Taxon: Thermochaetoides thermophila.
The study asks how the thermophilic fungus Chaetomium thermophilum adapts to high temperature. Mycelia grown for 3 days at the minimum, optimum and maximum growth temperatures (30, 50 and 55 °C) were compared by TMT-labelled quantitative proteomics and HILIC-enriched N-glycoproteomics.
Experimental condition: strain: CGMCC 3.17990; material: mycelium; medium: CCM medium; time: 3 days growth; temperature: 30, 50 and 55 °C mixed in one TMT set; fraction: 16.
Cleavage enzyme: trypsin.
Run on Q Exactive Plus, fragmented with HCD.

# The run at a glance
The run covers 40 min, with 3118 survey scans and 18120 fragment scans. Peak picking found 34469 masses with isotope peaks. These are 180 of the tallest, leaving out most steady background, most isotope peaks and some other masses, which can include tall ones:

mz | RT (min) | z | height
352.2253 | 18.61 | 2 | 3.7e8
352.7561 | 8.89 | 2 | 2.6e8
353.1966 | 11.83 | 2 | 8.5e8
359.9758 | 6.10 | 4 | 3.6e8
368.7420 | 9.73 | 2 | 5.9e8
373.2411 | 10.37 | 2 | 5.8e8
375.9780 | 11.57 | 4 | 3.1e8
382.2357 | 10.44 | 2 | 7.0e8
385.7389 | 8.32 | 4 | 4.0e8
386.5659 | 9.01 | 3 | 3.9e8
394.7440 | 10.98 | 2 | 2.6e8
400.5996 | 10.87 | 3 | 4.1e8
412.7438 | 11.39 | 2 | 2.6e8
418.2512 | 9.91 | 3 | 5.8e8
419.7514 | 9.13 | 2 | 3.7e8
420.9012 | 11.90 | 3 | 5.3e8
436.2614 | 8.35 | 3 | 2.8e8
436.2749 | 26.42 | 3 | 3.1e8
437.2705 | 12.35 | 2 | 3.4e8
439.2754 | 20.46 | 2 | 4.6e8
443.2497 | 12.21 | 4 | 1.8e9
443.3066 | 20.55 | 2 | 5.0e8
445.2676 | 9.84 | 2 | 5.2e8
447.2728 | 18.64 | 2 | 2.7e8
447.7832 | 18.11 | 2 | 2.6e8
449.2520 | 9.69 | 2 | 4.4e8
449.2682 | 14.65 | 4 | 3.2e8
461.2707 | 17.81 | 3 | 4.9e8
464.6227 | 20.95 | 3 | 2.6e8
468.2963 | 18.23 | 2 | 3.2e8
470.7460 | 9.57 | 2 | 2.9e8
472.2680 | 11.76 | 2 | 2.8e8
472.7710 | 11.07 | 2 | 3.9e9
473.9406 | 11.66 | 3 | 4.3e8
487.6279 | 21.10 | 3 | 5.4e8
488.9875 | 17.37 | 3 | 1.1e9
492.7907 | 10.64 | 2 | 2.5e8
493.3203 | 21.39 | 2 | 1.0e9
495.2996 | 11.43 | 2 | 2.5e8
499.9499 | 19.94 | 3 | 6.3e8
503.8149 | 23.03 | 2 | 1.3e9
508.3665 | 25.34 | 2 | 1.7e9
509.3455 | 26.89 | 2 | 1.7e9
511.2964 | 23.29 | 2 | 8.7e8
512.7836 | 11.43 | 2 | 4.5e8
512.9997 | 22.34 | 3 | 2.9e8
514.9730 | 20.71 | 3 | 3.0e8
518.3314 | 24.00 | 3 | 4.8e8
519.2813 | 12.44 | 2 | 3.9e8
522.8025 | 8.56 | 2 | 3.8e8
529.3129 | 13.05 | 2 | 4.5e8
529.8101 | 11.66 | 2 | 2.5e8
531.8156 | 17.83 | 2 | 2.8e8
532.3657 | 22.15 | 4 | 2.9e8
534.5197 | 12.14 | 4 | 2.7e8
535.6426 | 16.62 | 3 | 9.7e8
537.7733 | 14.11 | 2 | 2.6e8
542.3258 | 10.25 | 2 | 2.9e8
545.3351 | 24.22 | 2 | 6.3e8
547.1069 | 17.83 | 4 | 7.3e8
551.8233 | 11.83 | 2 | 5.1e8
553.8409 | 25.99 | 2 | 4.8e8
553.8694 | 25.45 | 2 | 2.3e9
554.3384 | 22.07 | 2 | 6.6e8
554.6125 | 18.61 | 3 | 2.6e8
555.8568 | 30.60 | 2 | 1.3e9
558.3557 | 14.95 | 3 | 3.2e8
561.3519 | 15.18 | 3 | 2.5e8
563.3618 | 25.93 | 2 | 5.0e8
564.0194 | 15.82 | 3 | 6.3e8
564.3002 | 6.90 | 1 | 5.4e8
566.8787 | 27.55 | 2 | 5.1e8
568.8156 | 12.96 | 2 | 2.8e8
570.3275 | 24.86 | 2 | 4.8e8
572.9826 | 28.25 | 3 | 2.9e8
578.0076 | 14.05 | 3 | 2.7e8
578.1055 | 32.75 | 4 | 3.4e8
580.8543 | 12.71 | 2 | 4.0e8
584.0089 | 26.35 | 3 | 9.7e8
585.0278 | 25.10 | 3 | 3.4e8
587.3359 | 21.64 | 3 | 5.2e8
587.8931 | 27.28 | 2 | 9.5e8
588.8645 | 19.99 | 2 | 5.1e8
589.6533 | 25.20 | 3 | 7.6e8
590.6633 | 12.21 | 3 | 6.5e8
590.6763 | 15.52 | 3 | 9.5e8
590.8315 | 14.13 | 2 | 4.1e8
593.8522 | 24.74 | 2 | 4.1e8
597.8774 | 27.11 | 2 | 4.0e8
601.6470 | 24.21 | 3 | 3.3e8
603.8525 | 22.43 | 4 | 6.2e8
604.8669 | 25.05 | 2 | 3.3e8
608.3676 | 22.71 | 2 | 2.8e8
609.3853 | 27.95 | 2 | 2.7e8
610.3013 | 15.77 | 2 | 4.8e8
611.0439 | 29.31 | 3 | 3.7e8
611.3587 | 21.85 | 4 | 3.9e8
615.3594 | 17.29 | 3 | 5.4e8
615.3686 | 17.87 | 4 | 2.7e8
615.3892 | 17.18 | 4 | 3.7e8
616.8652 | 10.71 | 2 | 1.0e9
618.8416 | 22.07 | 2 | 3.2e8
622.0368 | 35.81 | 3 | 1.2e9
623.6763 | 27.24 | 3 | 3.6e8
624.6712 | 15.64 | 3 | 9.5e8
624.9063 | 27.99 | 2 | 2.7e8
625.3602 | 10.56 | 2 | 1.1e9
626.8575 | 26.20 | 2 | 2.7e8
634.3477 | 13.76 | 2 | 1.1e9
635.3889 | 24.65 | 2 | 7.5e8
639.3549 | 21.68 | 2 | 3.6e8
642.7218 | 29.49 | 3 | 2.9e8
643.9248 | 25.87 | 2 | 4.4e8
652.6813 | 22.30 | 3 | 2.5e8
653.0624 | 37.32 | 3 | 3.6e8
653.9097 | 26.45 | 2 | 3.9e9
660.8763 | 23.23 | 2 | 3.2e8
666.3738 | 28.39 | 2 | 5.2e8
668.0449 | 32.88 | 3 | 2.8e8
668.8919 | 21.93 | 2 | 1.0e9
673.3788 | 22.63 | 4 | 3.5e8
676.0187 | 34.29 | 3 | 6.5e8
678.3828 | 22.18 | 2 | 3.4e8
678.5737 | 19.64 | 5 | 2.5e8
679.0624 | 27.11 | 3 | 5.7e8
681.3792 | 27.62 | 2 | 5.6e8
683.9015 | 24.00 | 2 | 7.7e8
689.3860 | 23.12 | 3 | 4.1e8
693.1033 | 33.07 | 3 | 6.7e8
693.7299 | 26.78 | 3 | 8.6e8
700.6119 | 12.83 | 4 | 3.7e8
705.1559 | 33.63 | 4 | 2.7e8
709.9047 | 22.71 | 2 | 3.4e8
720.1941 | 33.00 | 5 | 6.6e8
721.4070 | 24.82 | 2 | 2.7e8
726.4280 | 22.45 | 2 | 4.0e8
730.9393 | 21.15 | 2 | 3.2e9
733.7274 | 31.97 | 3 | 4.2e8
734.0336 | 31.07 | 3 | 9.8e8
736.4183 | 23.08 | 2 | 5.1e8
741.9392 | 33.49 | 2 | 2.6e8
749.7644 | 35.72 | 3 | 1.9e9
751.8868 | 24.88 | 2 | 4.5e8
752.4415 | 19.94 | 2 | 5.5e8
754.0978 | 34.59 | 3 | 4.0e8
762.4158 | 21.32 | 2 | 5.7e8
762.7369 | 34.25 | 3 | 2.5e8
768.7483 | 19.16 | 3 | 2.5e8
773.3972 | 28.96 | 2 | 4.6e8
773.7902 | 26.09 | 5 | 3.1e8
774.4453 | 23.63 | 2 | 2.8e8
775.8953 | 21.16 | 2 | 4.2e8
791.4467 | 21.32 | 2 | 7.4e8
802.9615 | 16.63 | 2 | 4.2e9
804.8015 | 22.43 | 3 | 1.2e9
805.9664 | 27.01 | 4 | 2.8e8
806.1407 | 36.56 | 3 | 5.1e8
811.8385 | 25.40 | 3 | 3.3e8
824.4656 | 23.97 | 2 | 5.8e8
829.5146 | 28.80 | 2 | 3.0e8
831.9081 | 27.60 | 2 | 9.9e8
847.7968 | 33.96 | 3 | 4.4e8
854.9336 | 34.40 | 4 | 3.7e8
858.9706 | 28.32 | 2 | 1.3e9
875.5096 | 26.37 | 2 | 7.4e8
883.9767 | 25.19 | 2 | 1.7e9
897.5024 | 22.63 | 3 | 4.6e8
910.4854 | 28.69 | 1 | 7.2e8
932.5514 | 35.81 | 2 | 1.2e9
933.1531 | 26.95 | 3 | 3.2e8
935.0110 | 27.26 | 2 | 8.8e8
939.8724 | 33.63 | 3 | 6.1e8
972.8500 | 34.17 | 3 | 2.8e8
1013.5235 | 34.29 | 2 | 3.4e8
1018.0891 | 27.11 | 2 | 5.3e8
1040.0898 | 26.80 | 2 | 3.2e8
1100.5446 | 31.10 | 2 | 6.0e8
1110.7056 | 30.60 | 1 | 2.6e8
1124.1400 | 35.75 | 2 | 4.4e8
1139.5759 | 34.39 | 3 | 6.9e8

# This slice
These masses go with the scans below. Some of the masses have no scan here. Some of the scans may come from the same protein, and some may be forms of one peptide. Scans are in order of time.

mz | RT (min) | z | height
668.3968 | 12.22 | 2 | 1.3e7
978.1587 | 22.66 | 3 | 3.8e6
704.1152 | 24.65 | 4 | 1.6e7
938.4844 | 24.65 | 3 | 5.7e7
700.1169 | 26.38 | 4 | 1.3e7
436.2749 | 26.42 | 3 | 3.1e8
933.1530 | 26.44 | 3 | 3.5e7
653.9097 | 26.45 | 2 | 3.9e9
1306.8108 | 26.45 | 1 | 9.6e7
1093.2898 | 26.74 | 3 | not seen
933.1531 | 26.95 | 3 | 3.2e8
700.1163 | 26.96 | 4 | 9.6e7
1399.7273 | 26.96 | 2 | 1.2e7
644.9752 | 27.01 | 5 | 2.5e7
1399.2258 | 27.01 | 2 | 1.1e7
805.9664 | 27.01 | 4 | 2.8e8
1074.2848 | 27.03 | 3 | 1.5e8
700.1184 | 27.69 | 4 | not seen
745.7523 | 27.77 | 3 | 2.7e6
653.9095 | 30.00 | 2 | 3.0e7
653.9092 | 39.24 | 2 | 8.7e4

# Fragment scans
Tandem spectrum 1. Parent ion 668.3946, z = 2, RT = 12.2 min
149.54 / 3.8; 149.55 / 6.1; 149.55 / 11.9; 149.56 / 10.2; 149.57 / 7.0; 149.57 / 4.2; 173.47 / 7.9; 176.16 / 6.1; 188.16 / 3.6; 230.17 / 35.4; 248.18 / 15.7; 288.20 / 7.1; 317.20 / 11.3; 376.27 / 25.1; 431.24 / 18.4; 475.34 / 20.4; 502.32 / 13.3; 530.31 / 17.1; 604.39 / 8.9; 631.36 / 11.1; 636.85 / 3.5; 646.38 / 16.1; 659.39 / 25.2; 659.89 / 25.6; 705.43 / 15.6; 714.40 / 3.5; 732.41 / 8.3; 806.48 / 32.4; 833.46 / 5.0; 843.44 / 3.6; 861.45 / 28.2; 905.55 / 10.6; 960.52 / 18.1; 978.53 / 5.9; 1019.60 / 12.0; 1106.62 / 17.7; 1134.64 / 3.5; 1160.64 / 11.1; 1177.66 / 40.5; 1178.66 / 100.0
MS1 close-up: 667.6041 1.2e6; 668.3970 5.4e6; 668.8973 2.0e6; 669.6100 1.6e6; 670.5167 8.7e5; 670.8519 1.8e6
Interpretation: [TMT6plex]-SNVTTEVK[TMT6plex]
Confidence: almost certain, 99%
Annotated peaks:
| m/z | ion |
|---|---|
| 230.17 | tag ion |
| 317.20 | b(1) |
| 376.27 | y(1) |
| 431.24 | b(2) |
| 475.34 | y(2) |
| 502.32 | a(3) |
| 530.31 | b(3) |
| 604.39 | y(3) |
| 631.36 | b(4) |
| 659.39 | precursor-18^2 |
| 659.89 | precursor-17^2 |
| 705.43 | y(4) |
| 714.40 | b(5)-18 |
| 732.41 | b(5) |
| 806.48 | y(5) |
| 833.46 | a(6) |
| 843.44 | b(6)-18 |
| 861.45 | b(6) |
| 905.55 | y(6) |
| 960.52 | b(7) |
| 1019.60 | y(7) |

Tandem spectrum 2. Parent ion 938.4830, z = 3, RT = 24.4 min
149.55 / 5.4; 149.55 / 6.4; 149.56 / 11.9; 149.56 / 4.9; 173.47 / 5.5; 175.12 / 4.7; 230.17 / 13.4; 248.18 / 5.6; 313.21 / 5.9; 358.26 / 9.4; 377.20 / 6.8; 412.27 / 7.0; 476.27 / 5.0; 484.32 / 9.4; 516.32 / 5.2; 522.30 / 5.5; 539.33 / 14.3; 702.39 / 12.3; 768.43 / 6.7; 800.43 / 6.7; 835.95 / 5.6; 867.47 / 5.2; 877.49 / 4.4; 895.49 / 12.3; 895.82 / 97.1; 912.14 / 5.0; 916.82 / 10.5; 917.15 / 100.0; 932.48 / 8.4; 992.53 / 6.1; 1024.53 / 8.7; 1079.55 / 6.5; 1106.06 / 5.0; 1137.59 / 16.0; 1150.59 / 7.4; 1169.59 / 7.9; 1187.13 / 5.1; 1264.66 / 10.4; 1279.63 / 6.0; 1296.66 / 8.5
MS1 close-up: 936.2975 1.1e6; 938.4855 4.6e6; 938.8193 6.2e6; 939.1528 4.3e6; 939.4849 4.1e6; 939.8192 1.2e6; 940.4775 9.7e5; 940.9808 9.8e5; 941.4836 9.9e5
Interpretation: [TMT6plex]-M[Oxidation]VPTK[TMT6plex]PM[Oxidation]C[Carbamidomethyl]VEAFTEYPPLGR
Confidence: almost certain, 99%
Annotated peaks:
| m/z | ion |
|---|---|
| 175.12 | y(1) |
| 230.17 | tag ion |
| 377.20 | b(1) |
| 412.27 | b(2)-64 |
| 476.27 | b(2) |
| 516.32 | b(5)^2 |
| 522.30 | y(5)-17 |
| 539.33 | y(5) |
| 702.39 | y(6) |
| 917.15 | precursor-64^3 |
| 932.48 | y(8) |
| 1079.55 | y(9) |
| 1137.59 | y(18)-64^2 |
| 1150.59 | y(10) |
| 1169.59 | y(18)^2 |
| 1279.63 | y(11) |

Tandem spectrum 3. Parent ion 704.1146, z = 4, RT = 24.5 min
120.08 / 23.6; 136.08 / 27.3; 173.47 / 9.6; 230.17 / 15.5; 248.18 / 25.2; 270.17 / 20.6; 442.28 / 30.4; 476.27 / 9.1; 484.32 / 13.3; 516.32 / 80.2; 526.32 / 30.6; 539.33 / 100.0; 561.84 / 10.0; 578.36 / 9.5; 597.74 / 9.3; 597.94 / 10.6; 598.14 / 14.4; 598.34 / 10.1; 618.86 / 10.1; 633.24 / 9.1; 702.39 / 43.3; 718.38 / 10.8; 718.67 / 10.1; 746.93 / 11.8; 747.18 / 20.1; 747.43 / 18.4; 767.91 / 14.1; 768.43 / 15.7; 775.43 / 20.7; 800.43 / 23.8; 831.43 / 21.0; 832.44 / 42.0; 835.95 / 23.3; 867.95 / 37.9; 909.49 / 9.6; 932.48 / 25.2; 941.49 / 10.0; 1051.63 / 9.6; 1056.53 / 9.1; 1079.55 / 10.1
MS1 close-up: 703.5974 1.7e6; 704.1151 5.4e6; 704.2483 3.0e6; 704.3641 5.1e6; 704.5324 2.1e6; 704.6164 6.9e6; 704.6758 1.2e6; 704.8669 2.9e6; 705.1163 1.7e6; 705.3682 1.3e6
The same neutral mass as scan 2, at another charge and at about the same time. The peaks in common include scan 2's b(2), b(5)^2, y(5), y(6), y(8) and y(9).
Interpretation: [TMT6plex]-M[Oxidation]VPTK[TMT6plex]PM[Oxidation]C[Carbamidomethyl]VEAFTEYPPLGR
Confidence: almost certain, 99%
Annotated peaks:
| m/z | ion |
|---|---|
| 120.08 | imm F |
| 136.08 | imm Y |
| 230.17 | tag ion |
| 270.17 | y(5)^2 |
| 442.28 | y(4) |
| 476.27 | b(2) |
| 516.32 | b(5)^2 |
| 539.33 | y(5) |
| 633.24 | internal-PM[Oxidation]C[Carbamidomethyl]VE |
| 702.39 | y(6) |
| 718.38 | b(8)^2 |
| 767.91 | b(9)^2 |
| 831.43 | y(7) |
| 832.44 | b(10)^2 |
| 867.95 | b(11)^2 |
| 932.48 | y(8) |
| 941.49 | b(12)^2 |
| 1056.53 | b(14)^2 |
| 1079.55 | y(9) |

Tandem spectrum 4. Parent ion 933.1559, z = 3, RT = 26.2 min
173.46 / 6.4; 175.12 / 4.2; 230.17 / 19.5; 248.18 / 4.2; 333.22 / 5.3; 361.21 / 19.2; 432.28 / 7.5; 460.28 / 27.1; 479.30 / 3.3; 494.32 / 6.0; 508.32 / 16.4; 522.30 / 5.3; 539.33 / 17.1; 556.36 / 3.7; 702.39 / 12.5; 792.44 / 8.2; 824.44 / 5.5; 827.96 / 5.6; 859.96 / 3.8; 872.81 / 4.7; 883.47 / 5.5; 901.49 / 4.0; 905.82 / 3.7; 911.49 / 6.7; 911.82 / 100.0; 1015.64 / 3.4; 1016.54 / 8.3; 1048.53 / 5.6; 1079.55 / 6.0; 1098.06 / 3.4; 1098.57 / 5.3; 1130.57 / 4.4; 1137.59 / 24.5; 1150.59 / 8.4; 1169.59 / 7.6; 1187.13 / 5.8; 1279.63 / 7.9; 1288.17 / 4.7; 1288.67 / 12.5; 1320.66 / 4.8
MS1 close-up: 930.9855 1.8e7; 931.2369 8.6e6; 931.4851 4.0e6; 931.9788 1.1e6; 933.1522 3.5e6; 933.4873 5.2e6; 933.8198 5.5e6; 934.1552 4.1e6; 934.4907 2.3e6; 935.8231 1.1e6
Against scan 2, this peptide measures about 15.98 Da lighter. Shared peaks include that scan's y(1), y(5), y(6), y(9), y(10), y(11) and y(18)^2. Shifted by that mass, divided by the ion's charge: that scan's b(5)^2 to 508.32.
Interpretation: [TMT6plex]-MVPTK[TMT6plex]PM[Oxidation]C[Carbamidomethyl]VEAFTEYPPLGR
Confidence: highly likely, 90%
Annotated peaks:
| m/z | ion |
|---|---|
| 175.12 | y(1) |
| 230.17 | tag ion |
| 333.22 | a(1) |
| 361.21 | b(1) |
| 432.28 | a(2) |
| 460.28 | b(2) |
| 508.32 | b(5)^2 |
| 522.30 | y(5)-17 |
| 539.33 | y(5) |
| 556.36 | internal-PTK[TMT6plex] |
| 702.39 | y(6) |
| 824.44 | b(10)^2 |
| 859.96 | b(11)^2 |
| 911.82 | precursor-64^3 |
| 1015.64 | b(5) |
| 1048.53 | b(14)^2 |
| 1079.55 | y(9) |
| 1137.59 | y(18)-64^2 |
| 1150.59 | y(10) |
| 1169.59 | y(18)^2 |
| 1279.63 | y(11) |

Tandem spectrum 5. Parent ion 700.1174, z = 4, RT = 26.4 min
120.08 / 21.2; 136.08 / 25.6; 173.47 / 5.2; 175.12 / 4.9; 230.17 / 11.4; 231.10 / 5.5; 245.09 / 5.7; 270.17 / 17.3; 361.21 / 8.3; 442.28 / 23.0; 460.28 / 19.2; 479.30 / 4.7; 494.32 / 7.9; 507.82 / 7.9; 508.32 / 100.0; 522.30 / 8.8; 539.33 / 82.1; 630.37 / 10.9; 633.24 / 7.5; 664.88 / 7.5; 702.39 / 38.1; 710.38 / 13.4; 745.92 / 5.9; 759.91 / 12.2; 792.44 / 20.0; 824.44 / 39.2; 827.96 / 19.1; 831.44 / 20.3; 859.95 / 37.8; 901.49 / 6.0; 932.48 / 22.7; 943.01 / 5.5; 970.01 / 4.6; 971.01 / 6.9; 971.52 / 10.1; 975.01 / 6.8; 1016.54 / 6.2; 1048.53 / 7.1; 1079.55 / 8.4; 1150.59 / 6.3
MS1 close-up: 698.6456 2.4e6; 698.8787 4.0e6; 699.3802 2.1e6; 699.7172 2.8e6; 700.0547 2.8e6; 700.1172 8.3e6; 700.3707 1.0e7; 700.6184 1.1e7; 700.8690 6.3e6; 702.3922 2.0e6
The same neutral mass as scan 4, in a different charge state and at about the same time. The peaks in common include that scan's b(10)^2, b(11)^2, b(14)^2, y(1), y(5), y(6), y(9) and y(10).
Interpretation: [TMT6plex]-MVPTK[TMT6plex]PM[Oxidation]C[Carbamidomethyl]VEAFTEYPPLGR
Confidence: almost certain, 99%
Annotated peaks:
| m/z | ion |
|---|---|
| 120.08 | imm F |
| 136.08 | imm Y |
| 175.12 | y(1) |
| 230.17 | tag ion |
| 231.10 | internal-TE |
| 245.09 | internal-PM[Oxidation] |
| 270.17 | y(5)^2 |
| 361.21 | b(1) |
| 442.28 | y(4) |
| 460.28 | b(2) |
| 508.32 | b(5)^2 |
| 522.30 | y(5)-17 |
| 539.33 | y(5) |
| 630.37 | b(7)^2 |
| 633.24 | internal-PM[Oxidation]C[Carbamidomethyl]VE |
| 702.39 | y(6) |
| 710.38 | b(8)^2 |
| 759.91 | b(9)^2 |
| 824.44 | b(10)^2 |
| 831.44 | y(7) |
| 859.95 | b(11)^2 |
| 932.48 | y(8) |
| 975.01 | b(13)-18^2 |
| 1048.53 | b(14)^2 |
| 1079.55 | y(9) |
| 1150.59 | y(10) |

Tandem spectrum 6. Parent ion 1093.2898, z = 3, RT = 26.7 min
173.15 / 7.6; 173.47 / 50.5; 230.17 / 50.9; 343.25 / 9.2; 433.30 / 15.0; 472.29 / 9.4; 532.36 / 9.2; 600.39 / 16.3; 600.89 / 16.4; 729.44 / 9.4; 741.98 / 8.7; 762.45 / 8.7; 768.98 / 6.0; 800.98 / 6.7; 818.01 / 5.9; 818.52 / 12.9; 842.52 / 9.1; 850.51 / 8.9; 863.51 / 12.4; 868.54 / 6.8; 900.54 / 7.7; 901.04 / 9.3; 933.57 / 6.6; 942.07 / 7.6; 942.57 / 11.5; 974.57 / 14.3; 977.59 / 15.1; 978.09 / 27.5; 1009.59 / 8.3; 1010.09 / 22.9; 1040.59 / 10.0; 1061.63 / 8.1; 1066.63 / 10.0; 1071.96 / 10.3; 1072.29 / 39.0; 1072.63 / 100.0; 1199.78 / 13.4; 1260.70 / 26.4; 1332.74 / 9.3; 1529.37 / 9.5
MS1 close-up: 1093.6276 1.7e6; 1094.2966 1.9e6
Interpretation: [TMT6plex]-IETGVLK[TMT6plex]PGM[Oxidation]VVTFAPSNVTTE[Carbamidomethyl]VK[TMT6plex]
Confidence: less likely, 25%
Competing matches: something unlisted, more likely than not, 75%
Annotated peaks:
| m/z | ion |
|---|---|
| 230.17 | tag ion |
| 343.25 | b(1) |
| 472.29 | b(2) |
| 600.39 | b(7)^2 |
| 600.89 | b(7)^2 isotope |
| 729.44 | b(5) |
| 762.45 | y(4) |
| 842.52 | b(6) |
| 863.51 | y(5) |
| 900.54 | b(13)^2 |
| 901.04 | b(13)^2 isotope |
| 1009.59 | b(15)^2 |
| 1071.96 | precursor-64^3 |
| 1199.78 | b(7) |
| 1260.70 | y(9) |

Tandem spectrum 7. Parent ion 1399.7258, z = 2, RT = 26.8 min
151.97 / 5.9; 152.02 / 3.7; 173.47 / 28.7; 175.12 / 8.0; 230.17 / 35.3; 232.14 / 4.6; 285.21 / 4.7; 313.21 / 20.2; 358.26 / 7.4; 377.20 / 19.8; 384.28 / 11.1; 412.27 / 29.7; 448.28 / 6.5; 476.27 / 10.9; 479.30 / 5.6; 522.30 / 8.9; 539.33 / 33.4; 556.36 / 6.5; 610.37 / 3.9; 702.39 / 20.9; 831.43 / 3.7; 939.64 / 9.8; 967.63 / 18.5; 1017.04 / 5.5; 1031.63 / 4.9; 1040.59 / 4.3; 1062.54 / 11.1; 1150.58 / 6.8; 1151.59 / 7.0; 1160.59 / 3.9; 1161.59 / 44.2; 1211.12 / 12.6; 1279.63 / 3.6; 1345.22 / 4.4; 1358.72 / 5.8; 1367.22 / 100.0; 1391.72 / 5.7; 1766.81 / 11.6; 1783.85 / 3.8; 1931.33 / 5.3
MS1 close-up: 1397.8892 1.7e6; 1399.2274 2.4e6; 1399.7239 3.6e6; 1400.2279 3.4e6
Interpretation: [TMT6plex]-M[Oxidation]VPTK[TMT6plex]PMC[Carbamidomethyl]VEAFTEYPPLGR at M+1
Confidence: almost certain, 99%
Annotated peaks:
| m/z | ion |
|---|---|
| 175.12 | y(1) |
| 230.17 | tag ion |
| 232.14 | y(2) |
| 377.20 | b(1) |
| 412.27 | b(2)-64 |
| 448.28 | a(2) |
| 476.27 | b(2) |
| 522.30 | y(5)-17 |
| 539.33 | y(5) |
| 556.36 | internal-PTK[TMT6plex] |
| 610.37 | b(4)-64 |
| 702.39 | y(6) |
| 831.43 | y(7) |
| 967.63 | b(5)-64 |
| 1031.63 | b(5) |
| 1062.54 | y(16)^2 |
| 1150.58 | y(10) |
| 1151.59 | y(10) isotope |
| 1161.59 | y(18)^2 |
| 1211.12 | y(19)^2 |
| 1279.63 | y(11) |
| 1367.22 | precursor-64^2 |
| 1766.81 | y(15) |

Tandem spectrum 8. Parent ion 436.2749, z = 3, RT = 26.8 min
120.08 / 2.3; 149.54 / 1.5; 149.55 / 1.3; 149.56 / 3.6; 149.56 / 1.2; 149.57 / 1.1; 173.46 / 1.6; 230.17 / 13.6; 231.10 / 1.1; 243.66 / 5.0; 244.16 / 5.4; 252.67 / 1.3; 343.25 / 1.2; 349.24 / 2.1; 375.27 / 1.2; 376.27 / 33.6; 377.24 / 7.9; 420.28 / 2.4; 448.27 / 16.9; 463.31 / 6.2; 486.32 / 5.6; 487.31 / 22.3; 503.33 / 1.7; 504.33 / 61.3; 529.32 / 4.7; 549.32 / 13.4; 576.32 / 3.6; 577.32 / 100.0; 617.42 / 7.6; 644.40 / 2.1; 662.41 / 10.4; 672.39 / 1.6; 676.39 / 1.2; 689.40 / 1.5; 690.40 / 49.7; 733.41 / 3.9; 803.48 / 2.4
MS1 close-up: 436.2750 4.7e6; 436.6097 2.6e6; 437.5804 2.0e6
Interpretation: [TMT6plex]-FAELIQK[TMT6plex]
Confidence: almost certain, 99%
Annotated peaks:
| m/z | ion |
|---|---|
| 120.08 | imm F |
| 230.17 | tag ion |
| 244.16 | y(2)-17^2 |
| 252.67 | y(2)^2 |
| 349.24 | a(1) |
| 376.27 | y(1) |
| 377.24 | b(1) |
| 420.28 | a(2) |
| 448.27 | b(2) |
| 486.32 | y(2)-18 |
| 487.31 | y(2)-17 |
| 504.33 | y(2) |
| 549.32 | a(3) |
| 577.32 | b(3) |
| 617.42 | y(3) |
| 662.41 | a(4) |
| 672.39 | b(4)-18 |
| 690.40 | b(4) |
| 803.48 | b(5) |

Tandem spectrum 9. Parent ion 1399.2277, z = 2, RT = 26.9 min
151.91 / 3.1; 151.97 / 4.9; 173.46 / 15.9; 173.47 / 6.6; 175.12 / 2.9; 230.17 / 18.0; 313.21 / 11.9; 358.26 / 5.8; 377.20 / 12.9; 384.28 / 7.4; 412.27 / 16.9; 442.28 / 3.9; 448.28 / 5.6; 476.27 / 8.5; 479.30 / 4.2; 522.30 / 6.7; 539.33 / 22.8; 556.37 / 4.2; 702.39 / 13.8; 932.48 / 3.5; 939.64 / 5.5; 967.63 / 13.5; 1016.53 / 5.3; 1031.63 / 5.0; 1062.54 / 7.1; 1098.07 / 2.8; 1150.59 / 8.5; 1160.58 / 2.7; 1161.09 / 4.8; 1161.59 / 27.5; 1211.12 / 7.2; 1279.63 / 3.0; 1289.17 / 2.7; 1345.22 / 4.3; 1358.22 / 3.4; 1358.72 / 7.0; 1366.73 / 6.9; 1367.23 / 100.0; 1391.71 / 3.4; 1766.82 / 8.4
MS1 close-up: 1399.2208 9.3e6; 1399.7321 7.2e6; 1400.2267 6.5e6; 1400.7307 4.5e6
Same neutral mass as scan 5, at another charge and at about the same time. A modification may sit on another residue here, which would move the fragments between the two sites. Shared peaks include scan 5's y(1), y(4), y(5), y(6), y(8) and y(10).
Interpretation: [TMT6plex]-M[Oxidation]VPTK[TMT6plex]PMC[Carbamidomethyl]VEAFTEYPPLGR
Confidence: almost certain, 99%
Annotated peaks:
| m/z | ion |
|---|---|
| 175.12 | y(1) |
| 230.17 | tag ion |
| 377.20 | b(1) |
| 412.27 | b(2)-64 |
| 442.28 | y(4) |
| 448.28 | a(2) |
| 476.27 | b(2) |
| 522.30 | y(5)-17 |
| 539.33 | y(5) |
| 556.37 | internal-PTK[TMT6plex] |
| 702.39 | y(6) |
| 932.48 | y(8) |
| 967.63 | b(5)-64 |
| 1031.63 | b(5) |
| 1062.54 | y(16)^2 |
| 1150.59 | y(10) |
| 1161.59 | y(18)^2 |
| 1211.12 | y(19)^2 |
| 1279.63 | y(11) |
| 1367.23 | precursor-64^2 |
| 1766.82 | y(15) |

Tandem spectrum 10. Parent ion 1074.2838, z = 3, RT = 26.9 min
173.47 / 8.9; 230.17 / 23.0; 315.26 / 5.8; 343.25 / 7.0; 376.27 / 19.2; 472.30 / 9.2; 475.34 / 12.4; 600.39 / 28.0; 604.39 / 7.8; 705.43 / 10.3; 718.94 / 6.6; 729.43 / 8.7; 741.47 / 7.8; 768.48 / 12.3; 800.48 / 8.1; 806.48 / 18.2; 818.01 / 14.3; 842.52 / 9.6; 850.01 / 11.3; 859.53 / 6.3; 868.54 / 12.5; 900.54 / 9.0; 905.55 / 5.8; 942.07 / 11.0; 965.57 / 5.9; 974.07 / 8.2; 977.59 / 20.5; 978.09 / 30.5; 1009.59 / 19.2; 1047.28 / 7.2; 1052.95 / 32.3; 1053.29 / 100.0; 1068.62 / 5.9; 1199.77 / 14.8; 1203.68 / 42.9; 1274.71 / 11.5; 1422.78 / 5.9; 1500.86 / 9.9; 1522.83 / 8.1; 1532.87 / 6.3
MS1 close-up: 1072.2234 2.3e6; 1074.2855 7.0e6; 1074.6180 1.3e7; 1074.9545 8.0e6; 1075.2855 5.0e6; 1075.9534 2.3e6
Relative to scan 1, this peptide measures about 1885.05 Da heavier. The peaks in common include that scan's y(1), y(2), y(3), y(4), y(5) and y(6).
Interpretation: [TMT6plex]-IETGVLK[TMT6plex]PGM[Oxidation]VVTFAPSNVTTEVK[TMT6plex]
Confidence: almost certain, 98%
Annotated peaks:
| m/z | ion |
|---|---|
| 230.17 | tag ion |
| 315.26 | a(1) |
| 343.25 | b(1) |
| 376.27 | y(1) |
| 472.30 | b(2) |
| 475.34 | y(2) |
| 600.39 | b(7)^2 |
| 604.39 | y(3) |
| 705.43 | y(4) |
| 729.43 | b(5) |
| 800.48 | b(11)^2 |
| 806.48 | y(5) |
| 842.52 | b(6) |
| 850.01 | b(12)^2 |
| 900.54 | b(13)^2 |
| 905.55 | y(6) |
| 974.07 | b(14)^2 |
| 1009.59 | b(15)^2 |
| 1052.95 | precursor-64^3 |
| 1053.29 | precursor-64^3 isotope |
| 1068.62 | precursor-17^3 |
| 1199.77 | b(7) |
| 1203.68 | y(9) |
| 1274.71 | y(10) |
| 1522.83 | y(12) |

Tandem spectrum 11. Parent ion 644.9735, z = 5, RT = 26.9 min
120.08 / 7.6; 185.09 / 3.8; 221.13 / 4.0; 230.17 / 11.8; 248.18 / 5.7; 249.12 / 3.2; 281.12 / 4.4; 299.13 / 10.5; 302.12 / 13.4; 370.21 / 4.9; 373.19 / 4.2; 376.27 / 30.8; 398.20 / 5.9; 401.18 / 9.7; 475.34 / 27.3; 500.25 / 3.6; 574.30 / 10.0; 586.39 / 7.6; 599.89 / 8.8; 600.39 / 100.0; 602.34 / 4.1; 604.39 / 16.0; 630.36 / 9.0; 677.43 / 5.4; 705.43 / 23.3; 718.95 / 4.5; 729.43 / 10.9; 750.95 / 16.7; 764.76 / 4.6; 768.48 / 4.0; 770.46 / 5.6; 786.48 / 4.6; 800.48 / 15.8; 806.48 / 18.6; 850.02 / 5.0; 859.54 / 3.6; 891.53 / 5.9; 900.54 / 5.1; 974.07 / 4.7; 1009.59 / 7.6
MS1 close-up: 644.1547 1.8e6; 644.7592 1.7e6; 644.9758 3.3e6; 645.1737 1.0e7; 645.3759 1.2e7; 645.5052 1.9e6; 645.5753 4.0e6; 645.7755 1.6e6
Same neutral mass as scan 10, in a different charge state and at about the same time. Recurring here: scan 10's b(13)^2, b(14)^2, b(15)^2, y(1), y(2), y(3), y(4) and y(5).
Interpretation: [TMT6plex]-IETGVLK[TMT6plex]PGM[Oxidation]VVTFAPSNVTTEVK[TMT6plex]
Confidence: almost certain, 99%
Annotated peaks:
| m/z | ion |
|---|---|
| 120.08 | imm F |
| 185.09 | internal-PS |
| 221.13 | internal-TF-28 |
| 230.17 | tag ion |
| 249.12 | internal-TF |
| 281.12 | internal-PSN-18 |
| 299.13 | internal-PSN |
| 302.12 | internal-PGM[Oxidation] |
| 376.27 | y(1) |
| 398.20 | internal-PSNV |
| 401.18 | internal-PGM[Oxidation]V |
| 475.34 | y(2) |
| 500.25 | internal-PGM[Oxidation]VV |
| 600.39 | b(7)^2 |
| 602.34 | y(9)^2 |
| 604.39 | y(3) |
| 630.36 | b(4) |
| 677.43 | b(9)^2 |
| 705.43 | y(4) |
| 729.43 | b(5) |
| 750.95 | b(10)^2 |
| 800.48 | b(11)^2 |
| 806.48 | y(5) |
| 850.02 | b(12)^2 |
| 891.53 | b(13)-18^2 |
| 900.54 | b(13)^2 |
| 974.07 | b(14)^2 |
| 1009.59 | b(15)^2 |

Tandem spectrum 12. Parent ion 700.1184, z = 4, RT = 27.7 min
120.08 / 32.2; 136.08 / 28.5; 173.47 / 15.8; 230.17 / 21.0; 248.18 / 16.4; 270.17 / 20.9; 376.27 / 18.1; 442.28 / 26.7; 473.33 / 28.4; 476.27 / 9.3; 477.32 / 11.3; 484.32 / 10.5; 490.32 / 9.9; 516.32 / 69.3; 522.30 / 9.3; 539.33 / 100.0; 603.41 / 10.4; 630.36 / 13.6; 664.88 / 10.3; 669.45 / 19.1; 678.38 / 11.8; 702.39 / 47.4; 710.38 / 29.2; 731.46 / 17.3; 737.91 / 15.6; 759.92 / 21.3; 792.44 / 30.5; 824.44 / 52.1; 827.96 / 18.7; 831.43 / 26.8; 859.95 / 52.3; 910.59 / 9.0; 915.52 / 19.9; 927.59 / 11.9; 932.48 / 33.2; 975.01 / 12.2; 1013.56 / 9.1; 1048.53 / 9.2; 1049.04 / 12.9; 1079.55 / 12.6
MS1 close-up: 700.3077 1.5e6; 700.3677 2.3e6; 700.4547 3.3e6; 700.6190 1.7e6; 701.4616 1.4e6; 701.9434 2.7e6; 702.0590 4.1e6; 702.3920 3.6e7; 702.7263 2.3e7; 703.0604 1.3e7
The same neutral mass as scan 4, in a different charge state. A modification may sit on another residue here, which would move the fragments between the two sites. Recurring here: scan 4's b(10)^2, b(11)^2, b(14)^2, y(5), y(6) and y(9).
Interpretation: [TMT6plex]-M[Oxidation]VPTK[TMT6plex]PMC[Carbamidomethyl]VEAFTEYPPLGR
Confidence: almost certain, 99%
Annotated peaks:
| m/z | ion |
|---|---|
| 120.08 | imm F |
| 136.08 | imm Y |
| 230.17 | tag ion |
| 270.17 | y(5)^2 |
| 442.28 | y(4) |
| 476.27 | b(2) |
| 516.32 | b(5)^2 |
| 522.30 | y(5)-17 |
| 539.33 | y(5) |
| 630.36 | b(7)^2 |
| 702.39 | y(6) |
| 710.38 | b(8)^2 |
| 759.92 | b(9)^2 |
| 824.44 | b(10)^2 |
| 831.43 | y(7) |
| 859.95 | b(11)^2 |
| 932.48 | y(8) |
| 975.01 | b(13)-18^2 |
| 1048.53 | b(14)^2 |
| 1049.04 | b(14)^2 isotope |
| 1079.55 | y(9) |

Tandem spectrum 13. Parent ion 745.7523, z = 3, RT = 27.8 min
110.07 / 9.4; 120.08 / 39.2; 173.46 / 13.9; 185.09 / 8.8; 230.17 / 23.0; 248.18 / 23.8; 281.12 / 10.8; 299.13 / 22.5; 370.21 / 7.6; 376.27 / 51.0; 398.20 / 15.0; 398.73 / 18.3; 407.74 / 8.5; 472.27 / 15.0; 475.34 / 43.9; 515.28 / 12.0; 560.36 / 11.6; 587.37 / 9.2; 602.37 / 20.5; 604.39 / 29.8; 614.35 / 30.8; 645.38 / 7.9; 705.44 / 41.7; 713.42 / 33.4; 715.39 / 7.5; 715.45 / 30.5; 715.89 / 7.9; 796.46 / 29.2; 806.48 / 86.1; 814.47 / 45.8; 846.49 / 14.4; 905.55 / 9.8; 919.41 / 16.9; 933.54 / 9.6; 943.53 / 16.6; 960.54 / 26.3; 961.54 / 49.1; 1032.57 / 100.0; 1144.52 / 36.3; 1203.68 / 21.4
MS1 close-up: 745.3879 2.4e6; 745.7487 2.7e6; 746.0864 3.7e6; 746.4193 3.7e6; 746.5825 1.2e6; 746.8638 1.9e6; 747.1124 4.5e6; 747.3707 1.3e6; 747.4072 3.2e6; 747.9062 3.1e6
Compared with scan 1, this peptide measures about 899.46 Da heavier. Shared peaks include scan 1's y(1), y(2), y(3), y(4), y(5) and y(6).
Interpretation: [TMT6plex]-PGMVVTFAPSNVTTEVK[TMT6plex]
Confidence: almost certain, 99%
Annotated peaks:
| m/z | ion |
|---|---|
| 120.08 | imm F |
| 185.09 | internal-PS |
| 230.17 | tag ion |
| 281.12 | internal-PSN-18 |
| 299.13 | internal-PSN |
| 376.27 | y(1) |
| 398.20 | internal-PSNV |
| 475.34 | y(2) |
| 515.28 | b(3) |
| 604.39 | y(3) |
| 614.35 | b(4) |
| 705.44 | y(4) |
| 713.42 | b(5) |
| 796.46 | b(6)-18 |
| 806.48 | y(5) |
| 814.47 | b(6) |
| 905.55 | y(6) |
| 933.54 | a(7) |
| 943.53 | b(7)-18 |
| 961.54 | b(7) |
| 1032.57 | b(8) |
| 1203.68 | y(9) |

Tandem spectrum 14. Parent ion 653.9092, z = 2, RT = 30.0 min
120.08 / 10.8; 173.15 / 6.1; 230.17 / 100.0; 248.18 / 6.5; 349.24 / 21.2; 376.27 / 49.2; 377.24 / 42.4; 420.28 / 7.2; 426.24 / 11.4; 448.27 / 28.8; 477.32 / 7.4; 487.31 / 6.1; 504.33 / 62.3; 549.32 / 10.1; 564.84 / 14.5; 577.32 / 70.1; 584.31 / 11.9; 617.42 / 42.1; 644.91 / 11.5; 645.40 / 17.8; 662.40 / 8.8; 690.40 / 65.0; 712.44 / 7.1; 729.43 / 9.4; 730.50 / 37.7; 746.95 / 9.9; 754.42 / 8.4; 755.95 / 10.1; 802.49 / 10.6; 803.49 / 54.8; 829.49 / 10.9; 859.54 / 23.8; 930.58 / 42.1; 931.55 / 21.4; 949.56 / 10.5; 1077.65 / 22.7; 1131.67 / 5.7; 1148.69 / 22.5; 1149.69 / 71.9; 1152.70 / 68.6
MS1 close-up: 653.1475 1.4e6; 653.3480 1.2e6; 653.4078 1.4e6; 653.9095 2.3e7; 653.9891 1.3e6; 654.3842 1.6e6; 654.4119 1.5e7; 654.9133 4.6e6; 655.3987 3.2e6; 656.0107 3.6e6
The same neutral mass as scan 8, in a different charge state, but 3 min later. Shared peaks include that scan's b(1), b(2), b(3), b(4), b(5), y(1), y(2) and y(3).
Interpretation: [TMT6plex]-FAELIQK[TMT6plex]
Confidence: almost certain, 99%
Annotated peaks:
| m/z | ion |
|---|---|
| 120.08 | imm F |
| 230.17 | tag ion |
| 349.24 | a(1) |
| 376.27 | y(1) |
| 377.24 | b(1) |
| 420.28 | a(2) |
| 448.27 | b(2) |
| 487.31 | y(2)-17 |
| 504.33 | y(2) |
| 549.32 | a(3) |
| 577.32 | b(3) |
| 617.42 | y(3) |
| 644.91 | precursor-18^2 |
| 645.40 | precursor-17^2 |
| 662.40 | a(4) |
| 690.40 | b(4) |
| 730.50 | y(4) |
| 803.49 | b(5) |
| 859.54 | y(5) |
| 930.58 | y(6) |
| 931.55 | b(6) |

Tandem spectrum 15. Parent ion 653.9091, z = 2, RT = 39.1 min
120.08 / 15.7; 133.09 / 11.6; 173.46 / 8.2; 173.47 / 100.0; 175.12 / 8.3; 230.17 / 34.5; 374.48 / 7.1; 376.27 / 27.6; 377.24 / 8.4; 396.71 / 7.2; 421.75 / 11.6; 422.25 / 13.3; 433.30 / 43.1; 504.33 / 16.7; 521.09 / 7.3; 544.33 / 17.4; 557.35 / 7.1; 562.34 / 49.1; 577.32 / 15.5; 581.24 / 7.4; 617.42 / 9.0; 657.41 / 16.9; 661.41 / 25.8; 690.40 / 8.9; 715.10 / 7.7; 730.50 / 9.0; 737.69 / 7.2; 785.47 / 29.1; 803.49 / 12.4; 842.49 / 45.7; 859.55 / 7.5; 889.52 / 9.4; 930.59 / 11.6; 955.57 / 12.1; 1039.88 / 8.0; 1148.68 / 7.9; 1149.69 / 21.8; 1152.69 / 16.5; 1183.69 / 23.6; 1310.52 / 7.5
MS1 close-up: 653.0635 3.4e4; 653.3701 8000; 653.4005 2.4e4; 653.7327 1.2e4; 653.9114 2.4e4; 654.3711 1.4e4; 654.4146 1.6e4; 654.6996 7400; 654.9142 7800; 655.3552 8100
The same precursor as scan 14, but 9 min later. Shared peaks include scan 14's b(4), b(5), y(1), y(2), y(3), y(4), y(5) and y(6).
Interpretation: [TMT6plex]-FAELIQK[TMT6plex]
Confidence: almost certain, 99%
Annotated peaks:
| m/z | ion |
|---|---|
| 120.08 | imm F |
| 230.17 | tag ion |
| 376.27 | y(1) |
| 377.24 | b(1) |
| 504.33 | y(2) |
| 577.32 | b(3) |
| 617.42 | y(3) |
| 690.40 | b(4) |
| 730.50 | y(4) |
| 785.47 | b(5)-18 |
| 803.49 | b(5) |
| 859.55 | y(5) |
| 930.59 | y(6) |

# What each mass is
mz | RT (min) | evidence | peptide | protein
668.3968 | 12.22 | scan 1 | [TMT6plex]-SNVTTEVK[TMT6plex] | Elongation factor 1-alpha (G0S136)
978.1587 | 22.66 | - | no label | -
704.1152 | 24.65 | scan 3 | [TMT6plex]-M[Oxidation]VPTK[TMT6plex]PM[Oxidation]C[Carbamidomethyl]VEAFTEYPPLGR | Elongation factor 1-alpha (G0S136)
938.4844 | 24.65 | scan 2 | [TMT6plex]-M[Oxidation]VPTK[TMT6plex]PM[Oxidation]C[Carbamidomethyl]VEAFTEYPPLGR | Elongation factor 1-alpha (G0S136)
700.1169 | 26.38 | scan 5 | [TMT6plex]-MVPTK[TMT6plex]PM[Oxidation]C[Carbamidomethyl]VEAFTEYPPLGR | Elongation factor 1-alpha (G0S136)
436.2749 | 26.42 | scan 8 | [TMT6plex]-FAELIQK[TMT6plex] | Elongation factor 1-alpha (G0S136)
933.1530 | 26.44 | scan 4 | [TMT6plex]-MVPTK[TMT6plex]PM[Oxidation]C[Carbamidomethyl]VEAFTEYPPLGR | Elongation factor 1-alpha (G0S136)
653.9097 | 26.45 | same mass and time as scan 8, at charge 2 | [TMT6plex]-FAELIQK[TMT6plex] | Elongation factor 1-alpha (G0S136)
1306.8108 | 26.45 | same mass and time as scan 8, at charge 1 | [TMT6plex]-FAELIQK[TMT6plex] | Elongation factor 1-alpha (G0S136)
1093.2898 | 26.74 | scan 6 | [TMT6plex]-IETGVLK[TMT6plex]PGM[Oxidation]VVTFAPSNVTTE[Carbamidomethyl]VK[TMT6plex] (only a guess) | Elongation factor 1-alpha (G0S136), if the peptide is right
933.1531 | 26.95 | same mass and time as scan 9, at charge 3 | [TMT6plex]-M[Oxidation]VPTK[TMT6plex]PMC[Carbamidomethyl]VEAFTEYPPLGR | Elongation factor 1-alpha (G0S136)
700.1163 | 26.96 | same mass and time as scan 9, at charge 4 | [TMT6plex]-M[Oxidation]VPTK[TMT6plex]PMC[Carbamidomethyl]VEAFTEYPPLGR | Elongation factor 1-alpha (G0S136)
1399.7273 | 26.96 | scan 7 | [TMT6plex]-M[Oxidation]VPTK[TMT6plex]PMC[Carbamidomethyl]VEAFTEYPPLGR at M+1 | Elongation factor 1-alpha (G0S136)
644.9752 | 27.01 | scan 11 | [TMT6plex]-IETGVLK[TMT6plex]PGM[Oxidation]VVTFAPSNVTTEVK[TMT6plex] | Elongation factor 1-alpha (G0S136)
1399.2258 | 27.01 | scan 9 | [TMT6plex]-M[Oxidation]VPTK[TMT6plex]PMC[Carbamidomethyl]VEAFTEYPPLGR | Elongation factor 1-alpha (G0S136)
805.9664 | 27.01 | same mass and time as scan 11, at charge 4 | [TMT6plex]-IETGVLK[TMT6plex]PGM[Oxidation]VVTFAPSNVTTEVK[TMT6plex] | Elongation factor 1-alpha (G0S136)
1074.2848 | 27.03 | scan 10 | [TMT6plex]-IETGVLK[TMT6plex]PGM[Oxidation]VVTFAPSNVTTEVK[TMT6plex] | Elongation factor 1-alpha (G0S136)
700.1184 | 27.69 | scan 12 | [TMT6plex]-M[Oxidation]VPTK[TMT6plex]PMC[Carbamidomethyl]VEAFTEYPPLGR | Elongation factor 1-alpha (G0S136)
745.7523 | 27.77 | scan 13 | [TMT6plex]-PGMVVTFAPSNVTTEVK[TMT6plex] | Elongation factor 1-alpha (G0S136)
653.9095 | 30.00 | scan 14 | [TMT6plex]-FAELIQK[TMT6plex] | Elongation factor 1-alpha (G0S136)
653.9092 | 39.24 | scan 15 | [TMT6plex]-FAELIQK[TMT6plex] | Elongation factor 1-alpha (G0S136)

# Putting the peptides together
- Scans 1, 2, 3, 4, 5, 7, 8, 9, 10, 11, 12, 13, 14 and 15: 5 peptides of Elongation factor 1-alpha (CTHT_0012210, G0S136, Chaetomium thermophilum). These scans cover residues 266-289, 371-377 and 403-422 of its 460 residues. Scan 6 may belong here too.